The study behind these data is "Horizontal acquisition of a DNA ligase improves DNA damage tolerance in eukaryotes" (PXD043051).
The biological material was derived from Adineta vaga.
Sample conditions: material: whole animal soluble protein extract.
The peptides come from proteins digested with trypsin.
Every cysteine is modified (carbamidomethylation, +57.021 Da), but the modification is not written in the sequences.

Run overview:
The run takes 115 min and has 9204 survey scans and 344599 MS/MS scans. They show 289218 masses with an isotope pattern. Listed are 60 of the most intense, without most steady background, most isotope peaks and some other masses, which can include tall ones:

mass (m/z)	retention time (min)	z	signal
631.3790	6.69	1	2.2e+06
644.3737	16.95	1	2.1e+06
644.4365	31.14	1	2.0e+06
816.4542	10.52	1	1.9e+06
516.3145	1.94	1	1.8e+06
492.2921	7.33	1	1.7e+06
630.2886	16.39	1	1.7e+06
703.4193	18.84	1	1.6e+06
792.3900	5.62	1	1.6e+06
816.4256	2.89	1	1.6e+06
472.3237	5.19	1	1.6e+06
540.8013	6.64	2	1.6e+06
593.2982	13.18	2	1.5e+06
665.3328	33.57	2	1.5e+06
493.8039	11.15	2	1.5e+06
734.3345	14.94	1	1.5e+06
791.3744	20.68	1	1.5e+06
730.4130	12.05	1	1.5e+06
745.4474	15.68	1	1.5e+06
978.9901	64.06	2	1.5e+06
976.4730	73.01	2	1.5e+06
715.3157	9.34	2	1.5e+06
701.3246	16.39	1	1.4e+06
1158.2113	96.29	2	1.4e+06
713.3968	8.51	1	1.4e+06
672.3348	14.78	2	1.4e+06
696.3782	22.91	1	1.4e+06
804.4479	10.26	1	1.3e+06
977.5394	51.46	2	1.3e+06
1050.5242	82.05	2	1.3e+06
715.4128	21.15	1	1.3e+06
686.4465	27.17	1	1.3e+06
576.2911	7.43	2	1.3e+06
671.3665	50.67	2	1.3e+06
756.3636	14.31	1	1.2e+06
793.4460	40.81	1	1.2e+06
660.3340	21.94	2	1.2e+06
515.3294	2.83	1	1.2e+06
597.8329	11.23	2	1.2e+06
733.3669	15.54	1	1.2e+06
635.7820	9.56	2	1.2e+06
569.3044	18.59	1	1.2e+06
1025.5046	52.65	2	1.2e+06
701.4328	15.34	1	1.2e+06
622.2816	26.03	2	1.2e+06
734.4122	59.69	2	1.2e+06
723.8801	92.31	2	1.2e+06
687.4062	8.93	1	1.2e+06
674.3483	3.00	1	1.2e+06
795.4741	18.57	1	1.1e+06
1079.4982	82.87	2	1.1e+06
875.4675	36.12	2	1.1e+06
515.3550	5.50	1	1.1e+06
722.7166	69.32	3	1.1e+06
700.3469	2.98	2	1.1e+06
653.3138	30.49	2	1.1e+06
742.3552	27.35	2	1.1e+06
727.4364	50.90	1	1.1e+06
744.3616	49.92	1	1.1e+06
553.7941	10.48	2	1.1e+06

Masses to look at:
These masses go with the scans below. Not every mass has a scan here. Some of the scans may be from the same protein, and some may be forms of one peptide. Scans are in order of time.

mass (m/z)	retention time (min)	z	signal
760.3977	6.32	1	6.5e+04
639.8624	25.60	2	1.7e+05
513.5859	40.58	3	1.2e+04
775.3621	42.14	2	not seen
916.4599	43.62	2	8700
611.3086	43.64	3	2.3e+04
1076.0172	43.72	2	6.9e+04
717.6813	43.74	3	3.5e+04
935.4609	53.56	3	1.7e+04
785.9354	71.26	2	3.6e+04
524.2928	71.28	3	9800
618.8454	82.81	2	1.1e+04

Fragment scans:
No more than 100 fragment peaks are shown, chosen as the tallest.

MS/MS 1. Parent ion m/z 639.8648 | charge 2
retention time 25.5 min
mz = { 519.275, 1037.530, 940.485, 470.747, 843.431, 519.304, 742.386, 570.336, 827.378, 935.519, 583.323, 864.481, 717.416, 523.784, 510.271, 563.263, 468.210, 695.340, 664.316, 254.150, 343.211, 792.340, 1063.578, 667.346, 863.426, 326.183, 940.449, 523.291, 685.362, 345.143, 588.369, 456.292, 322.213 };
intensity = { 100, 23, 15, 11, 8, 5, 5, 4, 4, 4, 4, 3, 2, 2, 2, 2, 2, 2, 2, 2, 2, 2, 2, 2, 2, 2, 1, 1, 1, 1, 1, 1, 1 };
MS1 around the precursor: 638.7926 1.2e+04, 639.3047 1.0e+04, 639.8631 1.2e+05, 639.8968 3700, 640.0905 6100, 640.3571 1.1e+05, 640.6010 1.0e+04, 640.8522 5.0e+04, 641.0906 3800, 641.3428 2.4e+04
Explained peaks: b3-17 322.213, y3-17 326.183, y3 343.211, y4 456.292, int PPTGD 468.210, y9^2 470.747, y10-18^2 510.271, y10^2 519.275, y5 570.336, y11^2 583.323, y6-18 667.346, y6 685.362, y7 742.386, y8 843.431, y9 940.485, y10 1037.530
Shortlist:
#1 LKPPTGDNLPAR (near certain, 99%)
From: Aconitate hydratase, mitochondrial (XAT740_LOCUS6923, A0A813XQ30, Adineta ricciae)

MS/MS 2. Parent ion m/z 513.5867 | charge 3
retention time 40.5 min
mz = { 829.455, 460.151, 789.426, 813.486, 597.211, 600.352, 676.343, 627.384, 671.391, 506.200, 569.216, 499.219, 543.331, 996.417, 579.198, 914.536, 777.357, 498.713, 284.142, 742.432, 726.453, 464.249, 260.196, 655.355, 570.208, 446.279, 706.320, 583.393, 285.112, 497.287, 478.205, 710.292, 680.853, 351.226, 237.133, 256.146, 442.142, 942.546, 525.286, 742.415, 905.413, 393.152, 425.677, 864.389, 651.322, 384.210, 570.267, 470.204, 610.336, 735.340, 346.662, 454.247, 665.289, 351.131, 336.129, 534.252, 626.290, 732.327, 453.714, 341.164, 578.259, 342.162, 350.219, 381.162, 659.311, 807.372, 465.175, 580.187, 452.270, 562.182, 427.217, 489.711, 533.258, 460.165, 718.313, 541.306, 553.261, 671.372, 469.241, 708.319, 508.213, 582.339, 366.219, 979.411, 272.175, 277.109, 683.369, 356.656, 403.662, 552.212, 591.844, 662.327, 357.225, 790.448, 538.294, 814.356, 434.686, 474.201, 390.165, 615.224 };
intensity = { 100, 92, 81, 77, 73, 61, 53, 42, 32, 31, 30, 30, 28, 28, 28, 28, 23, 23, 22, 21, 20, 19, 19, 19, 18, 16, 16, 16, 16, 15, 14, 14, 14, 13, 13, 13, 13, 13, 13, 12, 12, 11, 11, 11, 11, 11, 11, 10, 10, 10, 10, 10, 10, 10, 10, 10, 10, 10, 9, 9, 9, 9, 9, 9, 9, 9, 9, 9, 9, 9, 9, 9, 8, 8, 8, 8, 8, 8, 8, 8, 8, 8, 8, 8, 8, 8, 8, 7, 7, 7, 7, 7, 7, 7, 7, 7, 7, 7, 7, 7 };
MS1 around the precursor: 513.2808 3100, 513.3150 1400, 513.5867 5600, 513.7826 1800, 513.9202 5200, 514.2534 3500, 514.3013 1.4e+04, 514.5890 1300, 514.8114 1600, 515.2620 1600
Explained peaks: y2 260.196, int T(-h2o)DH 336.129, int GPW 341.164, b7-18^2 390.165, b8-18^2 425.677, b8^2 434.686, b4-18 442.142, y3 446.279, int GPWL 454.247, b4 460.151, b9^2 470.204, b10-18^2 489.711, b10^2 498.713, y4 543.331, a5 569.216, b5-18 579.198, b5 597.211, y5 600.352, y6 671.391, y13-18^2 680.853, b6 710.292, y7 742.432, y8 829.455, y9 942.546, b10 996.417
Shortlist:
#1 CTT(-h2o)DHISAAGPWLK (long shot, 35%)
#2 CT(-h2o)TDHISAAGPWLK (long shot, 35%)
#3 CTTD(-h2o)HISAAGPWLK (long shot, 20%)
From: Aconitate hydratase, mitochondrial (XAT740_LOCUS6923, A0A813XQ30, Adineta ricciae)

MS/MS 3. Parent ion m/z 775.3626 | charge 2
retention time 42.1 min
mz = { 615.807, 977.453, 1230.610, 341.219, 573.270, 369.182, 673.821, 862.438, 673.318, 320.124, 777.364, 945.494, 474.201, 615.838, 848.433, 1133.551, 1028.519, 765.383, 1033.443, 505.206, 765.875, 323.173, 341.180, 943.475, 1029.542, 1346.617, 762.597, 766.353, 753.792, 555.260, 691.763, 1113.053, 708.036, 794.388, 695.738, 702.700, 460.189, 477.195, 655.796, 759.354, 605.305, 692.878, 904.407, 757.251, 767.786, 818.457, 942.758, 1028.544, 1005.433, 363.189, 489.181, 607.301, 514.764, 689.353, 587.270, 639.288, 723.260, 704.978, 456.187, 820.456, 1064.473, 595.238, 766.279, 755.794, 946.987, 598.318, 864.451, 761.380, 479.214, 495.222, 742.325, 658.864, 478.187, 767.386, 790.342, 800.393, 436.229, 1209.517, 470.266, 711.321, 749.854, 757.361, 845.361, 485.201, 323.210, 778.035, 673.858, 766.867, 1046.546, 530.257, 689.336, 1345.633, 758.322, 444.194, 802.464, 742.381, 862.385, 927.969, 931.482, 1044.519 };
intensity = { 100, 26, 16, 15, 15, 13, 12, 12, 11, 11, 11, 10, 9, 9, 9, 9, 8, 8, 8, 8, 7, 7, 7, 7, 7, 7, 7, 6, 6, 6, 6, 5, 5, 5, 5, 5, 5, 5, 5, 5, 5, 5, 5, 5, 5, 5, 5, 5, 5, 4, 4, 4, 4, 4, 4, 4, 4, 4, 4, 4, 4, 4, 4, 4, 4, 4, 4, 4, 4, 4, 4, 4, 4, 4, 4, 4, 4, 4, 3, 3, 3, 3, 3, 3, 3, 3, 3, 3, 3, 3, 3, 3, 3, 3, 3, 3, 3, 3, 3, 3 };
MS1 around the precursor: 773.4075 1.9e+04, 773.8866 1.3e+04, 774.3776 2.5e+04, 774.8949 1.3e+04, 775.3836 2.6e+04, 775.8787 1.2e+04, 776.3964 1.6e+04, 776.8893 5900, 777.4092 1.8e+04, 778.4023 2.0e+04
Explained peaks: b3 320.124, y3-18 323.210, y3 341.219, b5-18 456.187, y4 470.266, b5 474.201, int VDTY 479.214, y9-17^2 530.257, b6-18 555.260, b6 573.270, y5 598.318, y11-17^2 607.301, y11^2 615.807, y12^2 673.318, y12^2+i 673.821, y6 761.380, p-18^2 766.353, y7 862.438, y8 977.453, y10 1133.551, b11 1209.517, y11 1230.610, y12 1345.633
Shortlist:
#1 GFDPGVDTYQEPPK (near certain, 99%)
From: Aconitate hydratase, mitochondrial (XAT740_LOCUS6923, A0A813XQ30, Adineta ricciae)

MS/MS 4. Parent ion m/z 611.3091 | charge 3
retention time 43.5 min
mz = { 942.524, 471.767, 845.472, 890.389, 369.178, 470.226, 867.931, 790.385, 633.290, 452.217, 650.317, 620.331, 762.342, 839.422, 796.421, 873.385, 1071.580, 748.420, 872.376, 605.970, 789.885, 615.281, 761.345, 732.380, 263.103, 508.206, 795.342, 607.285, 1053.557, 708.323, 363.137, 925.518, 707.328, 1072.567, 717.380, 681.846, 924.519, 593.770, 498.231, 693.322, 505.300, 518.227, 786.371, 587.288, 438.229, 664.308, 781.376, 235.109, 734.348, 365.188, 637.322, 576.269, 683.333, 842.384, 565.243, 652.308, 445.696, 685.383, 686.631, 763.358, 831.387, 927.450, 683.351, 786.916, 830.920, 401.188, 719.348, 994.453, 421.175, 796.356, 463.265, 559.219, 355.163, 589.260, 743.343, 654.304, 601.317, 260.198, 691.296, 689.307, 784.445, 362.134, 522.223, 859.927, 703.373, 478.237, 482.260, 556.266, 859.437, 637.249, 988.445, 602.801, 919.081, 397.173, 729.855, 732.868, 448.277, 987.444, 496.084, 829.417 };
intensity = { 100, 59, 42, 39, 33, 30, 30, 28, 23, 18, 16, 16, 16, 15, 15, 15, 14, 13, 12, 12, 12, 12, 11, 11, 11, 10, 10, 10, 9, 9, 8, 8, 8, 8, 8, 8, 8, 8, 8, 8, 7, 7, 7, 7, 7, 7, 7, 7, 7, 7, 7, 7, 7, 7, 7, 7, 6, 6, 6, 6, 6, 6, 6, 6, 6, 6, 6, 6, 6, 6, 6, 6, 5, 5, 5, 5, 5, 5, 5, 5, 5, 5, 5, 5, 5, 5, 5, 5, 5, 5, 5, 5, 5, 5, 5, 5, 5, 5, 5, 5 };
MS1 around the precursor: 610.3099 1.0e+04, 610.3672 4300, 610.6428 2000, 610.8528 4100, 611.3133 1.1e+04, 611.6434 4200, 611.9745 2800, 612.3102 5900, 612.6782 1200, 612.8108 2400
Explained peaks: y2 260.198, int QEP 355.163, b4 369.178, int YQE 421.175, y4 448.277, b5-18 452.217, b5 470.226, y9^2 471.767, y5 505.300, int DTYQ 508.206, int YQEP 518.227, int TYQE 522.223, b6-18 615.281, y6 620.331, b6 633.290, b12^2 664.308, y12^2 681.846, y13^2 732.380, b14-18^2 734.348, b14^2 743.343, y7 748.420, b7 761.345, y14-17^2 781.376, y14^2 789.885, y15-17^2 830.920, y15^2 839.422, y8 845.472, y16^2 867.931, b8-18 872.376, b8 890.389, y9-18 924.519, y9-18+i 925.518, y9 942.524, b9 987.444, b9+i 988.445, y10-18 1053.557, y10 1071.580
Shortlist:
#1 PGVDTYQEPPKDGTSLK (near certain, 99%)
From: Aconitate hydratase, mitochondrial (XAT740_LOCUS6923, A0A813XQ30, Adineta ricciae)

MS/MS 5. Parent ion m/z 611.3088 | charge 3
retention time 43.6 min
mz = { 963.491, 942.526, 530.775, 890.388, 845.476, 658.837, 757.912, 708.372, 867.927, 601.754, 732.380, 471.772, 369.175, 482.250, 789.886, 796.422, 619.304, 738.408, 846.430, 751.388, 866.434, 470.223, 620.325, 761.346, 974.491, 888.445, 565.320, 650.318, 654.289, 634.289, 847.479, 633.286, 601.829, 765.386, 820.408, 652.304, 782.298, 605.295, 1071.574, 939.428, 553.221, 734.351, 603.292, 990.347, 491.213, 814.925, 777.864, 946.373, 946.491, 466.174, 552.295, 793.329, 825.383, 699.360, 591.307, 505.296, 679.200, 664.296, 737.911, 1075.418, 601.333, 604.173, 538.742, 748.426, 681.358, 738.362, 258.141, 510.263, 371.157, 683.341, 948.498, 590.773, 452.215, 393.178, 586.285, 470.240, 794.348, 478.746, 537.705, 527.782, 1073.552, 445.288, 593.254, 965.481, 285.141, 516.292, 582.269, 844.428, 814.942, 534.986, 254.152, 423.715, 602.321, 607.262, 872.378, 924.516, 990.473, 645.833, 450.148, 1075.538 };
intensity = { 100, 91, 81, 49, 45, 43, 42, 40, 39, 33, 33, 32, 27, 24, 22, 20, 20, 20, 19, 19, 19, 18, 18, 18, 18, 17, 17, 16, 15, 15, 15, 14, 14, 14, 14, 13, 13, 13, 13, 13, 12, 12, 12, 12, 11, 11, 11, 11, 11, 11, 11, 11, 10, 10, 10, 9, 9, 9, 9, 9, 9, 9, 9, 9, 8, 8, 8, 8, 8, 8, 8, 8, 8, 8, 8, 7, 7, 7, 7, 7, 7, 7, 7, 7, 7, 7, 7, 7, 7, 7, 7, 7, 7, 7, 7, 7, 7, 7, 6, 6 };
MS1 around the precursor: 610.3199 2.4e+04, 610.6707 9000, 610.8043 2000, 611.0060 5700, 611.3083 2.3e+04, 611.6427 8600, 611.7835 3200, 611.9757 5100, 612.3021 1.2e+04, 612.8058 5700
Same precursor as scan 4 and at about the same time. Shared peaks include that scan's y7, y8, y9, y9^2, y10, y13^2, y14^2 and y16^2.
Explained peaks: b3 254.152, b4 369.175, int TYQ 393.178, b5-18 452.215, b5 470.223, y9^2 471.772, y5 505.296, y10-17^2 527.782, int PKDGTS 586.285, y11-18^2 591.307, y6-18 602.321, y6-17 603.292, p-18^3 605.295, y6 620.325, b6 633.286, y13^2 732.380, b14-18^2 734.351, y7 748.426, b7 761.346, b15-18^2 777.864, y14^2 789.886, y8 845.476, y16^2 867.927, b8-18 872.378, b8 890.388, y9-18 924.516, y9 942.526, y10 1071.574
Shortlist:
#1 PGVDTYQEPPKDGTSLK (near certain, 99%)
From: Aconitate hydratase, mitochondrial (XAT740_LOCUS6923, A0A813XQ30, Adineta ricciae)

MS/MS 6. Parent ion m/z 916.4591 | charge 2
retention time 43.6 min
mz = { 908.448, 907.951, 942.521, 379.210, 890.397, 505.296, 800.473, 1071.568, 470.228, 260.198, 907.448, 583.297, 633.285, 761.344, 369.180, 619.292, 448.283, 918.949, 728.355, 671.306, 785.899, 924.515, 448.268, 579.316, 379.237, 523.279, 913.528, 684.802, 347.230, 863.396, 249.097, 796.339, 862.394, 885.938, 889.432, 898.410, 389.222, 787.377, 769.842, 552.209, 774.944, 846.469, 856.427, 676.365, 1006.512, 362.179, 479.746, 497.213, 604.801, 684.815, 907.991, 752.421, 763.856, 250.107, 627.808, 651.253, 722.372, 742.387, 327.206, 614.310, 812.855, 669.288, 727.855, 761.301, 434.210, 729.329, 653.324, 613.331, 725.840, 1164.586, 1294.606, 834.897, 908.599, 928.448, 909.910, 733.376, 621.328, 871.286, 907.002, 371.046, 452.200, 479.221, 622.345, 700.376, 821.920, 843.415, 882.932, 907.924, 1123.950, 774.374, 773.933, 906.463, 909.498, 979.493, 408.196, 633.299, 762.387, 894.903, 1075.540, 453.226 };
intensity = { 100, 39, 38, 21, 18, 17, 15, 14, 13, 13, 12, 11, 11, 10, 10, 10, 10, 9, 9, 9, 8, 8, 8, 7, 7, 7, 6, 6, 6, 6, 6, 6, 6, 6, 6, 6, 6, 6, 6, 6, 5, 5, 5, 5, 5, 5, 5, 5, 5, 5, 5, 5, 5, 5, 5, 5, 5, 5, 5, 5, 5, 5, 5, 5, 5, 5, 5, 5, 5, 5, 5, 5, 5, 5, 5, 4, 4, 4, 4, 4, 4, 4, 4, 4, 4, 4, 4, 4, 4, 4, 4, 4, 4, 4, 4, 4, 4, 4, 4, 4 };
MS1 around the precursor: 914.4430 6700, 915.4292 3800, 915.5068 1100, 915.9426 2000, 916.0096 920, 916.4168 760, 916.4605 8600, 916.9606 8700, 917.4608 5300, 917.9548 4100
The same neutral mass as scan 5, in a different charge state and at about the same time. Shared peaks include that scan's b4, b5, b6, b7, b8, y5, y9 and y10.
Explained peaks: y2 260.198, y3 347.230, b4 369.180, y4 448.283, b5 470.228, y5 505.296, b6 633.285, b7 761.344, b16-17^2 834.897, b16^2 843.415, a8 862.394, a8+i 863.396, b8 890.397, p-18^2 907.448, p-17^2 907.951, y9-18 924.515, y9 942.521, y10 1071.568
Shortlist:
#1 PGVDTYQEPPKDGTSLK (near certain, 99%)
From: Aconitate hydratase, mitochondrial (XAT740_LOCUS6923, A0A813XQ30, Adineta ricciae)

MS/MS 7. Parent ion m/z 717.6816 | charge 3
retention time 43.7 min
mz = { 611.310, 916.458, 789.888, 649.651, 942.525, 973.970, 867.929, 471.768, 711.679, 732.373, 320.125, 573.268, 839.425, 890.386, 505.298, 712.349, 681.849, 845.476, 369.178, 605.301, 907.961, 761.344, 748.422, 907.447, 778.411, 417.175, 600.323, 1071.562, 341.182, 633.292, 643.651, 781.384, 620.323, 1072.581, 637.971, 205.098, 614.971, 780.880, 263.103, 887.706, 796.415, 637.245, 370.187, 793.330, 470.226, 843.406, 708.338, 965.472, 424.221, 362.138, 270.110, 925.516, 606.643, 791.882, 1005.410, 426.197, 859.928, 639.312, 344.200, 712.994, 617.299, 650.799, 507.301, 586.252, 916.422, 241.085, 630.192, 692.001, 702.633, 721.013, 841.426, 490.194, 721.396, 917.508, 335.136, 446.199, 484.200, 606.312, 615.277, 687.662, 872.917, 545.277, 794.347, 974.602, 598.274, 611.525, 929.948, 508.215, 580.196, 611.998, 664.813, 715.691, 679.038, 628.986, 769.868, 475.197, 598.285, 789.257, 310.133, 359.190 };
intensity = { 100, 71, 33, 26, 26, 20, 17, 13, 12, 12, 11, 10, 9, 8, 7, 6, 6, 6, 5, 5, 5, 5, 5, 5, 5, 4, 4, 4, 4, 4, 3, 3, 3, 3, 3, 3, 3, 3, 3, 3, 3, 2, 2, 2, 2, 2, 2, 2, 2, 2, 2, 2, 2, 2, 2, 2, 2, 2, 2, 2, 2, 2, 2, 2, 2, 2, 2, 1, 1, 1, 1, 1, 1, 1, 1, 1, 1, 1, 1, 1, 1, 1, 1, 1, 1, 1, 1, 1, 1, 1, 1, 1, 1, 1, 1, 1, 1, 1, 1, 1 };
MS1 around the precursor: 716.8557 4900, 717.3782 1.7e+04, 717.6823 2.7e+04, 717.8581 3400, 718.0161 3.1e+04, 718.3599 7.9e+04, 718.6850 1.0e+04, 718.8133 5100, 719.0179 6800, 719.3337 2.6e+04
Compared with scan 4, the neutral mass is about 319.12 Da heavier. Shared peaks include that scan's y9, y9^2, y10, y12^2, y13^2, y14^2, y15^2 and y16^2.
Explained peaks: b2 205.098, int FD 263.103, int DPG 270.110, b3 320.125, int PKD 341.182, int DPGV 369.178, b4 417.175, int PGVDT 470.226, y9^2 471.768, y5 505.298, b6 573.268, y11^2 600.323, y17^3 611.310, y6 620.323, int PGVDTY 633.292, y18^3 649.651, y12^2 681.849, p-18^3 711.679, y13^2 732.373, y7 748.422, y14-18^2 780.880, y14-17^2 781.384, y14^2 789.888, y15^2 839.425, y8 845.476, y16^2 867.929, y17-18^2 907.447, y17^2 916.458, y9 942.525, y18-17^2 965.472, y18^2 973.970, y10 1071.562
Shortlist:
#1 GFDPGVDTYQEPPKDGTSLK (near certain, 99%)
From: Aconitate hydratase, mitochondrial (XAT740_LOCUS6923, A0A813XQ30, Adineta ricciae)

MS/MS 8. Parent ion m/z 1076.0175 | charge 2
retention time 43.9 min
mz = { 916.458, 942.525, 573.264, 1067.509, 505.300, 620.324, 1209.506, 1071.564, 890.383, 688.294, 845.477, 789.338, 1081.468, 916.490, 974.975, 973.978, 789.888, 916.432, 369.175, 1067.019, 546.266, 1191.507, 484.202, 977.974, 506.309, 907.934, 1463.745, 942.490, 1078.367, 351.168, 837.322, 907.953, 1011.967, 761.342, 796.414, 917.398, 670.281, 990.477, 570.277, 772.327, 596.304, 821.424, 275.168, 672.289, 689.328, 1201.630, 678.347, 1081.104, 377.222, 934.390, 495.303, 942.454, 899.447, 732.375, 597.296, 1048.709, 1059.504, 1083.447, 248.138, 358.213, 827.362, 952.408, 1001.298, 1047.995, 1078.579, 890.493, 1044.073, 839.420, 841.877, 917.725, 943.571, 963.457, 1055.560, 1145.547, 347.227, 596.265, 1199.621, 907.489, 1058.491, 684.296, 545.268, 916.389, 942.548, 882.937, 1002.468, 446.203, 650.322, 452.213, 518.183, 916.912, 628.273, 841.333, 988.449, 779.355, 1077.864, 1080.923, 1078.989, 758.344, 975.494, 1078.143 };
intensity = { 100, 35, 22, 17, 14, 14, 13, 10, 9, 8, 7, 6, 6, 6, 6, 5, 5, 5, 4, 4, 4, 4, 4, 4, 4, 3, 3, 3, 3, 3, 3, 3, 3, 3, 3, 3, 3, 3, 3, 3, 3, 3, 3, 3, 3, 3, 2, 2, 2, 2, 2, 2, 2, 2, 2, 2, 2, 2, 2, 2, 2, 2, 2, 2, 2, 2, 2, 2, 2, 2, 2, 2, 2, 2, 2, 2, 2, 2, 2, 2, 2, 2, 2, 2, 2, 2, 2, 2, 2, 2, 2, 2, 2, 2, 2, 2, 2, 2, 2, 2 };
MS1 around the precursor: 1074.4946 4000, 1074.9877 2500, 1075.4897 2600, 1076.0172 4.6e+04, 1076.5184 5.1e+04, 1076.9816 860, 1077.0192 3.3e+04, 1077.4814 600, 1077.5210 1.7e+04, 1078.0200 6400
Same neutral mass as scan 7, in a different charge state and at about the same time. The peaks in common include scan 7's y8, y9, y10, y13^2, y14^2, y15^2, y17^2 and y18^2.
Explained peaks: y3 347.227, int DPGV 369.175, int QEPP 452.213, y5 505.300, a6 545.268, b6 573.264, int PPKDGT 596.304, y6 620.324, b7-18 670.281, b7 688.294, y13^2 732.375, a8 761.342, b8 789.338, y14^2 789.888, y15^2 839.420, y8 845.477, y17-17^2 907.953, y17^2 916.458, b9-18 934.390, y9 942.525, b9 952.408, y18^2 973.978, p-18^2 1067.019, p-17^2 1067.509, y10 1071.564, b11-18 1191.507, y11 1199.621, b11 1209.506, y13 1463.745
Shortlist:
#1 GFDPGVDTYQEPPKDGTSLK (near certain, 99%)
From: Aconitate hydratase, mitochondrial (XAT740_LOCUS6923, A0A813XQ30, Adineta ricciae)

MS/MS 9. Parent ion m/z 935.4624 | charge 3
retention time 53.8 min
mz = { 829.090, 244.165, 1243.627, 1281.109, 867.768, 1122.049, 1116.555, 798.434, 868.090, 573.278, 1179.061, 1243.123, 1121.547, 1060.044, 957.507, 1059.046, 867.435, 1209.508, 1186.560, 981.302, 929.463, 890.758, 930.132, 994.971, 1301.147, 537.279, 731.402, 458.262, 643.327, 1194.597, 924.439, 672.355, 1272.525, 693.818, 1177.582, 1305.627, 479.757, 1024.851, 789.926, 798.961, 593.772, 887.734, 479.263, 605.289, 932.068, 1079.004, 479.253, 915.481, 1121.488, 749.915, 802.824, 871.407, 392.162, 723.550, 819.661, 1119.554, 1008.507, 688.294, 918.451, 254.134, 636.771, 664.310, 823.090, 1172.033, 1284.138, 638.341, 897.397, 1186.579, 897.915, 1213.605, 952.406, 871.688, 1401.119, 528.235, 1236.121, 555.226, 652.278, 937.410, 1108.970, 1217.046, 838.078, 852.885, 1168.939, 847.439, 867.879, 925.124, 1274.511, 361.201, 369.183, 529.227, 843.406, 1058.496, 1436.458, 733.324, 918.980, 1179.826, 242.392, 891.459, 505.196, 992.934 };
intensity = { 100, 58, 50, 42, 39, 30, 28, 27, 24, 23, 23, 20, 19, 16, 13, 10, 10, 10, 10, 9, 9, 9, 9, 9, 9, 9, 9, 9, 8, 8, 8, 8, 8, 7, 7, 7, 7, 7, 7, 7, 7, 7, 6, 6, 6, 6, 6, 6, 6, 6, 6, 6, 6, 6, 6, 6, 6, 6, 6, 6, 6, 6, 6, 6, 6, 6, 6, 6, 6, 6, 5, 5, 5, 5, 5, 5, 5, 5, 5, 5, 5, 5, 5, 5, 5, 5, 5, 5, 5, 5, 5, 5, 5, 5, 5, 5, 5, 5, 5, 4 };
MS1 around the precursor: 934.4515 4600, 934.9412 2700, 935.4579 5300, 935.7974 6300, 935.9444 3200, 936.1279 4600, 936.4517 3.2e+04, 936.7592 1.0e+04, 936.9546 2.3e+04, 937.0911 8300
Against scan 7, the neutral mass is about 653.34 Da heavier. The peaks in common include that scan's b6. Shifted by that mass, divided by the ion's charge: scan 7's y9^2 to 798.434 (y15^2 here), y12^2 to 1008.507 (y18^2 here), y13^2 to 1059.046 (y19^2 here), y16^2 to 1194.597 (y22^2 here), y17^2 to 1243.123 (y23^2 here).
Explained peaks: y2 244.165, y4 458.262, b6 573.278, y6 672.355, b7 688.294, y14^2 749.915, y15-17^2 789.926, y15^2 798.434, y23^3 829.090, y24^3 867.435, p-18^3 929.463, b18-18^2 937.410, b9 952.406, y18^2 1008.507, b20-17^2 1058.496, y19^2 1059.046, b21^2 1116.555, y22^2 1194.597, b11 1209.508, y23^2 1243.123, y23^2+i 1243.627, b24^2 1281.109
Shortlist:
#1 GFDPGVDTYQEPPKDGTSLKVDVDPK (very likely, 90%)
From: Aconitate hydratase, mitochondrial (XAT740_LOCUS6923, A0A813XQ30, Adineta ricciae)

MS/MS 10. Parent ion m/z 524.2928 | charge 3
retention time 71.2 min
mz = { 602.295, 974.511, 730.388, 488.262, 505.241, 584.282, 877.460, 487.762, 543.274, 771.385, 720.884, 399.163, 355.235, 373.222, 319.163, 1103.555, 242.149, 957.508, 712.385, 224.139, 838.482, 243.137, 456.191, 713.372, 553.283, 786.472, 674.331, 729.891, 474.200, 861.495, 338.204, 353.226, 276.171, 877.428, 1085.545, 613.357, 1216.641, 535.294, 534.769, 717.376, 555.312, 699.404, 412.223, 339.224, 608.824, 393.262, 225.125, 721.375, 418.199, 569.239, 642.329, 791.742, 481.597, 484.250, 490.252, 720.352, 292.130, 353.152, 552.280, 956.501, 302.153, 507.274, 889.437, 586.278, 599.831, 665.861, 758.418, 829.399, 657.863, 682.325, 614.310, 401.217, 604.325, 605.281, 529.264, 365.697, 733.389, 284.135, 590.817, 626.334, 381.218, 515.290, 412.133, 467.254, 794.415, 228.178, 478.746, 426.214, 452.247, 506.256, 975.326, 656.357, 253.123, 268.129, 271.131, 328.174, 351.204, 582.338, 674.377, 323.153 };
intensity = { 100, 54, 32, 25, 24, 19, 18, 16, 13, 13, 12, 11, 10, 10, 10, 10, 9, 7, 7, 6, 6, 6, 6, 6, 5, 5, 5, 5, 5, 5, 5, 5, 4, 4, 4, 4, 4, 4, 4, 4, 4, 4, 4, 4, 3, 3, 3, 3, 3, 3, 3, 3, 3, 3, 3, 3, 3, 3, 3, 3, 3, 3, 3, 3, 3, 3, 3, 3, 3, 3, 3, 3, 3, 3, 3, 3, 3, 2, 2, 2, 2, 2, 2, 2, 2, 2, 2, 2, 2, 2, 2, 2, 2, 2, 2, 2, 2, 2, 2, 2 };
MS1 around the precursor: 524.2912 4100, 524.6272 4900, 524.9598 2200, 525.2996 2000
Explained peaks: b2-18 224.139, b2-17 225.125, b2 242.149, int LE 243.137, y4^2 253.123, int FK 276.171, y3 319.163, b3-17 338.204, b3 355.235, y6^2 365.697, int PFK 373.222, int PWDG 456.191, y8^2 487.762, y4 505.241, y9-18^2 543.274, y9^2 552.280, y5-18 584.282, y5 602.295, y10^2 608.824, y11-18^2 656.357, y6-18 712.385, y6-17 713.372, y12-17^2 720.884, y6 730.388, int PFKPWD 771.385, y7 877.460, y8-18 956.501, y8 974.511, y9-18 1085.545, y9 1103.555, y10 1216.641
Shortlist:
#1 LQLLEPFKPWDGK (near certain, 99%)
From: Aconitate hydratase, mitochondrial (XAT740_LOCUS6923, A0A813XQ30, Adineta ricciae)

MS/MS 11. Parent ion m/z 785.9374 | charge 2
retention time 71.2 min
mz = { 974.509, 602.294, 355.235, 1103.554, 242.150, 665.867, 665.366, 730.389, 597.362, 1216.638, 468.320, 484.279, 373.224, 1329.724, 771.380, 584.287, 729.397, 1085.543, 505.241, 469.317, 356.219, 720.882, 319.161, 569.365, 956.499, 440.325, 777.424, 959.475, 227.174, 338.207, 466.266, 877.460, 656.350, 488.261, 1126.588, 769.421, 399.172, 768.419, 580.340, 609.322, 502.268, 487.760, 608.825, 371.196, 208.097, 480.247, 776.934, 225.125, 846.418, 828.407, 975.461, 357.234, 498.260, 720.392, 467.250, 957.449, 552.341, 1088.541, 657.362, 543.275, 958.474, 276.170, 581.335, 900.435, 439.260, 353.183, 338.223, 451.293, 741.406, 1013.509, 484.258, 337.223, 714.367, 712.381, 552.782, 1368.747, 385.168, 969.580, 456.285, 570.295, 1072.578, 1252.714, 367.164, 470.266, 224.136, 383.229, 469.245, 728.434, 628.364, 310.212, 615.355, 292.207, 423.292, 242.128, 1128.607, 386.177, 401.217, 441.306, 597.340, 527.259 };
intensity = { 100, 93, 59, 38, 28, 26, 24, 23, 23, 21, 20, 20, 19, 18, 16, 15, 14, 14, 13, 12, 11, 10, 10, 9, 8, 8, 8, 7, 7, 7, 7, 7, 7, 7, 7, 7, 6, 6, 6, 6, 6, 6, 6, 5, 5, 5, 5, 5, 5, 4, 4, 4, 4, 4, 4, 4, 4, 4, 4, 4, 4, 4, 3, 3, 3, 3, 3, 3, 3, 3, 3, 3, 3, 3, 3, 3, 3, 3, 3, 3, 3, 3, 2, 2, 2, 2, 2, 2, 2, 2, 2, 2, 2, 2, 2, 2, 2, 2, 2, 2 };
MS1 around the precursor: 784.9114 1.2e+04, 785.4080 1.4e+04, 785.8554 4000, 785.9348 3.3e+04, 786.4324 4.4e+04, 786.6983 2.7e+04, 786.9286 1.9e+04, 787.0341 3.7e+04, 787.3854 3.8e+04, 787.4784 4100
The same neutral mass as scan 10, at another charge and at about the same time. Shared peaks include scan 10's y5, y6, y7, y8, y8^2, y9, y10 and y10^2.
Explained peaks: b2-18 224.136, b2-17 225.125, int LL 227.174, b2 242.150, int FK 276.170, y3 319.161, b3-18 337.223, b3-17 338.207, b3 355.235, int LLE 356.219, int PFK 373.224, a4 440.325, b4-17 451.293, b4 468.320, int QLLE 484.279, y8^2 487.760, y8^2+i 488.261, int EPFK 502.268, y4 505.241, int KPWD 527.259, y9-18^2 543.275, a5 569.365, b5-17 580.340, y5-18 584.287, b5 597.362, y5 602.294, y10^2 608.825, y10^2+i 609.322, y11^2 665.366, y11^2+i 665.867, y6-18 712.381, y12-18^2 720.392, y12-17^2 720.882, y12^2 729.397, y6 730.389, int PFKPWD 771.380, p-18^2 776.934, p-17^2 777.424, y7 877.460, y8-18 956.499, b8 969.580, y8 974.509, y9-18 1085.543, y9 1103.554, y10 1216.638, b10 1252.714, y11 1329.724
Shortlist:
#1 LQLLEPFKPWDGK (near certain, 99%)
From: Aconitate hydratase, mitochondrial (XAT740_LOCUS6923, A0A813XQ30, Adineta ricciae)

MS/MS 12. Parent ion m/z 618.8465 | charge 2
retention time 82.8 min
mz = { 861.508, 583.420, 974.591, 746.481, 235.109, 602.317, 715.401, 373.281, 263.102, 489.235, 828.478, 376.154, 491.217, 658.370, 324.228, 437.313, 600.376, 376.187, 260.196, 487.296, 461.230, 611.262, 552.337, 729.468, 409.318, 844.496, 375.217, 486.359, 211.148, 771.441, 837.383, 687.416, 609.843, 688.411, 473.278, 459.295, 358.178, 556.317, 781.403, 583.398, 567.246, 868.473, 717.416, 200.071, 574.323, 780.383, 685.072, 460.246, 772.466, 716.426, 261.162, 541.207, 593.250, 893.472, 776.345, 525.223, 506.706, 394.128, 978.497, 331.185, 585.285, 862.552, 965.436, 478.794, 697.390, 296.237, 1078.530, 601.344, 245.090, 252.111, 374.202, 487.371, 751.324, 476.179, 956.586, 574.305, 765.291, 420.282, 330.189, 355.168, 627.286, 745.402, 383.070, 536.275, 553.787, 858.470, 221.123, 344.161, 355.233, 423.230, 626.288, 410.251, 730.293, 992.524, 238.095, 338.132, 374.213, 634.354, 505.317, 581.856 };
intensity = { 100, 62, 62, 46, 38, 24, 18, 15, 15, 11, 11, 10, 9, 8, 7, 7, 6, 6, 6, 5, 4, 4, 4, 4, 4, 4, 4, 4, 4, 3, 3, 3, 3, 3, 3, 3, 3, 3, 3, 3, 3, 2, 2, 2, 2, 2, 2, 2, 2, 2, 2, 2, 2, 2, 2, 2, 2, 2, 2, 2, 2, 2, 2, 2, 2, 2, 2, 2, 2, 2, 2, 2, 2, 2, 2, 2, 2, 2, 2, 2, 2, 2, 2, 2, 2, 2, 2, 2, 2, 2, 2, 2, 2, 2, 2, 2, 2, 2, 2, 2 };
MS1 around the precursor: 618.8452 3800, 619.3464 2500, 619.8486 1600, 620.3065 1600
Explained peaks: -
Shortlist: none found

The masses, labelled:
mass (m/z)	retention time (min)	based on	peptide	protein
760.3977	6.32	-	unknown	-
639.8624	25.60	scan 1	LKPPTGDNLPAR	Aconitate hydratase, mitochondrial (A0A813XQ30)
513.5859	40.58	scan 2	CTT(-h2o)DHISAAGPWLK (site uncertain)	Aconitate hydratase, mitochondrial (A0A813XQ30)
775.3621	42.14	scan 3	GFDPGVDTYQEPPK	Aconitate hydratase, mitochondrial (A0A813XQ30)
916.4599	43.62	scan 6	PGVDTYQEPPKDGTSLK	Aconitate hydratase, mitochondrial (A0A813XQ30)
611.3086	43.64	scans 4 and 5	PGVDTYQEPPKDGTSLK	Aconitate hydratase, mitochondrial (A0A813XQ30)
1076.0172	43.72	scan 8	GFDPGVDTYQEPPKDGTSLK	Aconitate hydratase, mitochondrial (A0A813XQ30)
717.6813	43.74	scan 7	GFDPGVDTYQEPPKDGTSLK	Aconitate hydratase, mitochondrial (A0A813XQ30)
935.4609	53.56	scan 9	GFDPGVDTYQEPPKDGTSLKVDVDPK	Aconitate hydratase, mitochondrial (A0A813XQ30)
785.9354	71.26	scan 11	LQLLEPFKPWDGK	Aconitate hydratase, mitochondrial (A0A813XQ30)
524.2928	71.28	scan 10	LQLLEPFKPWDGK	Aconitate hydratase, mitochondrial (A0A813XQ30)
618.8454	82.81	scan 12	unknown	-

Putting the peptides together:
- Scans 1, 2, 3, 4, 5, 6, 7, 8, 9, 10 and 11: 7 peptides of Aconitate hydratase, mitochondrial (XAT740_LOCUS6923, A0A813XQ30, Adineta ricciae). These scans cover residues 537-574, 578-590 and 605-618 of its 803 residues.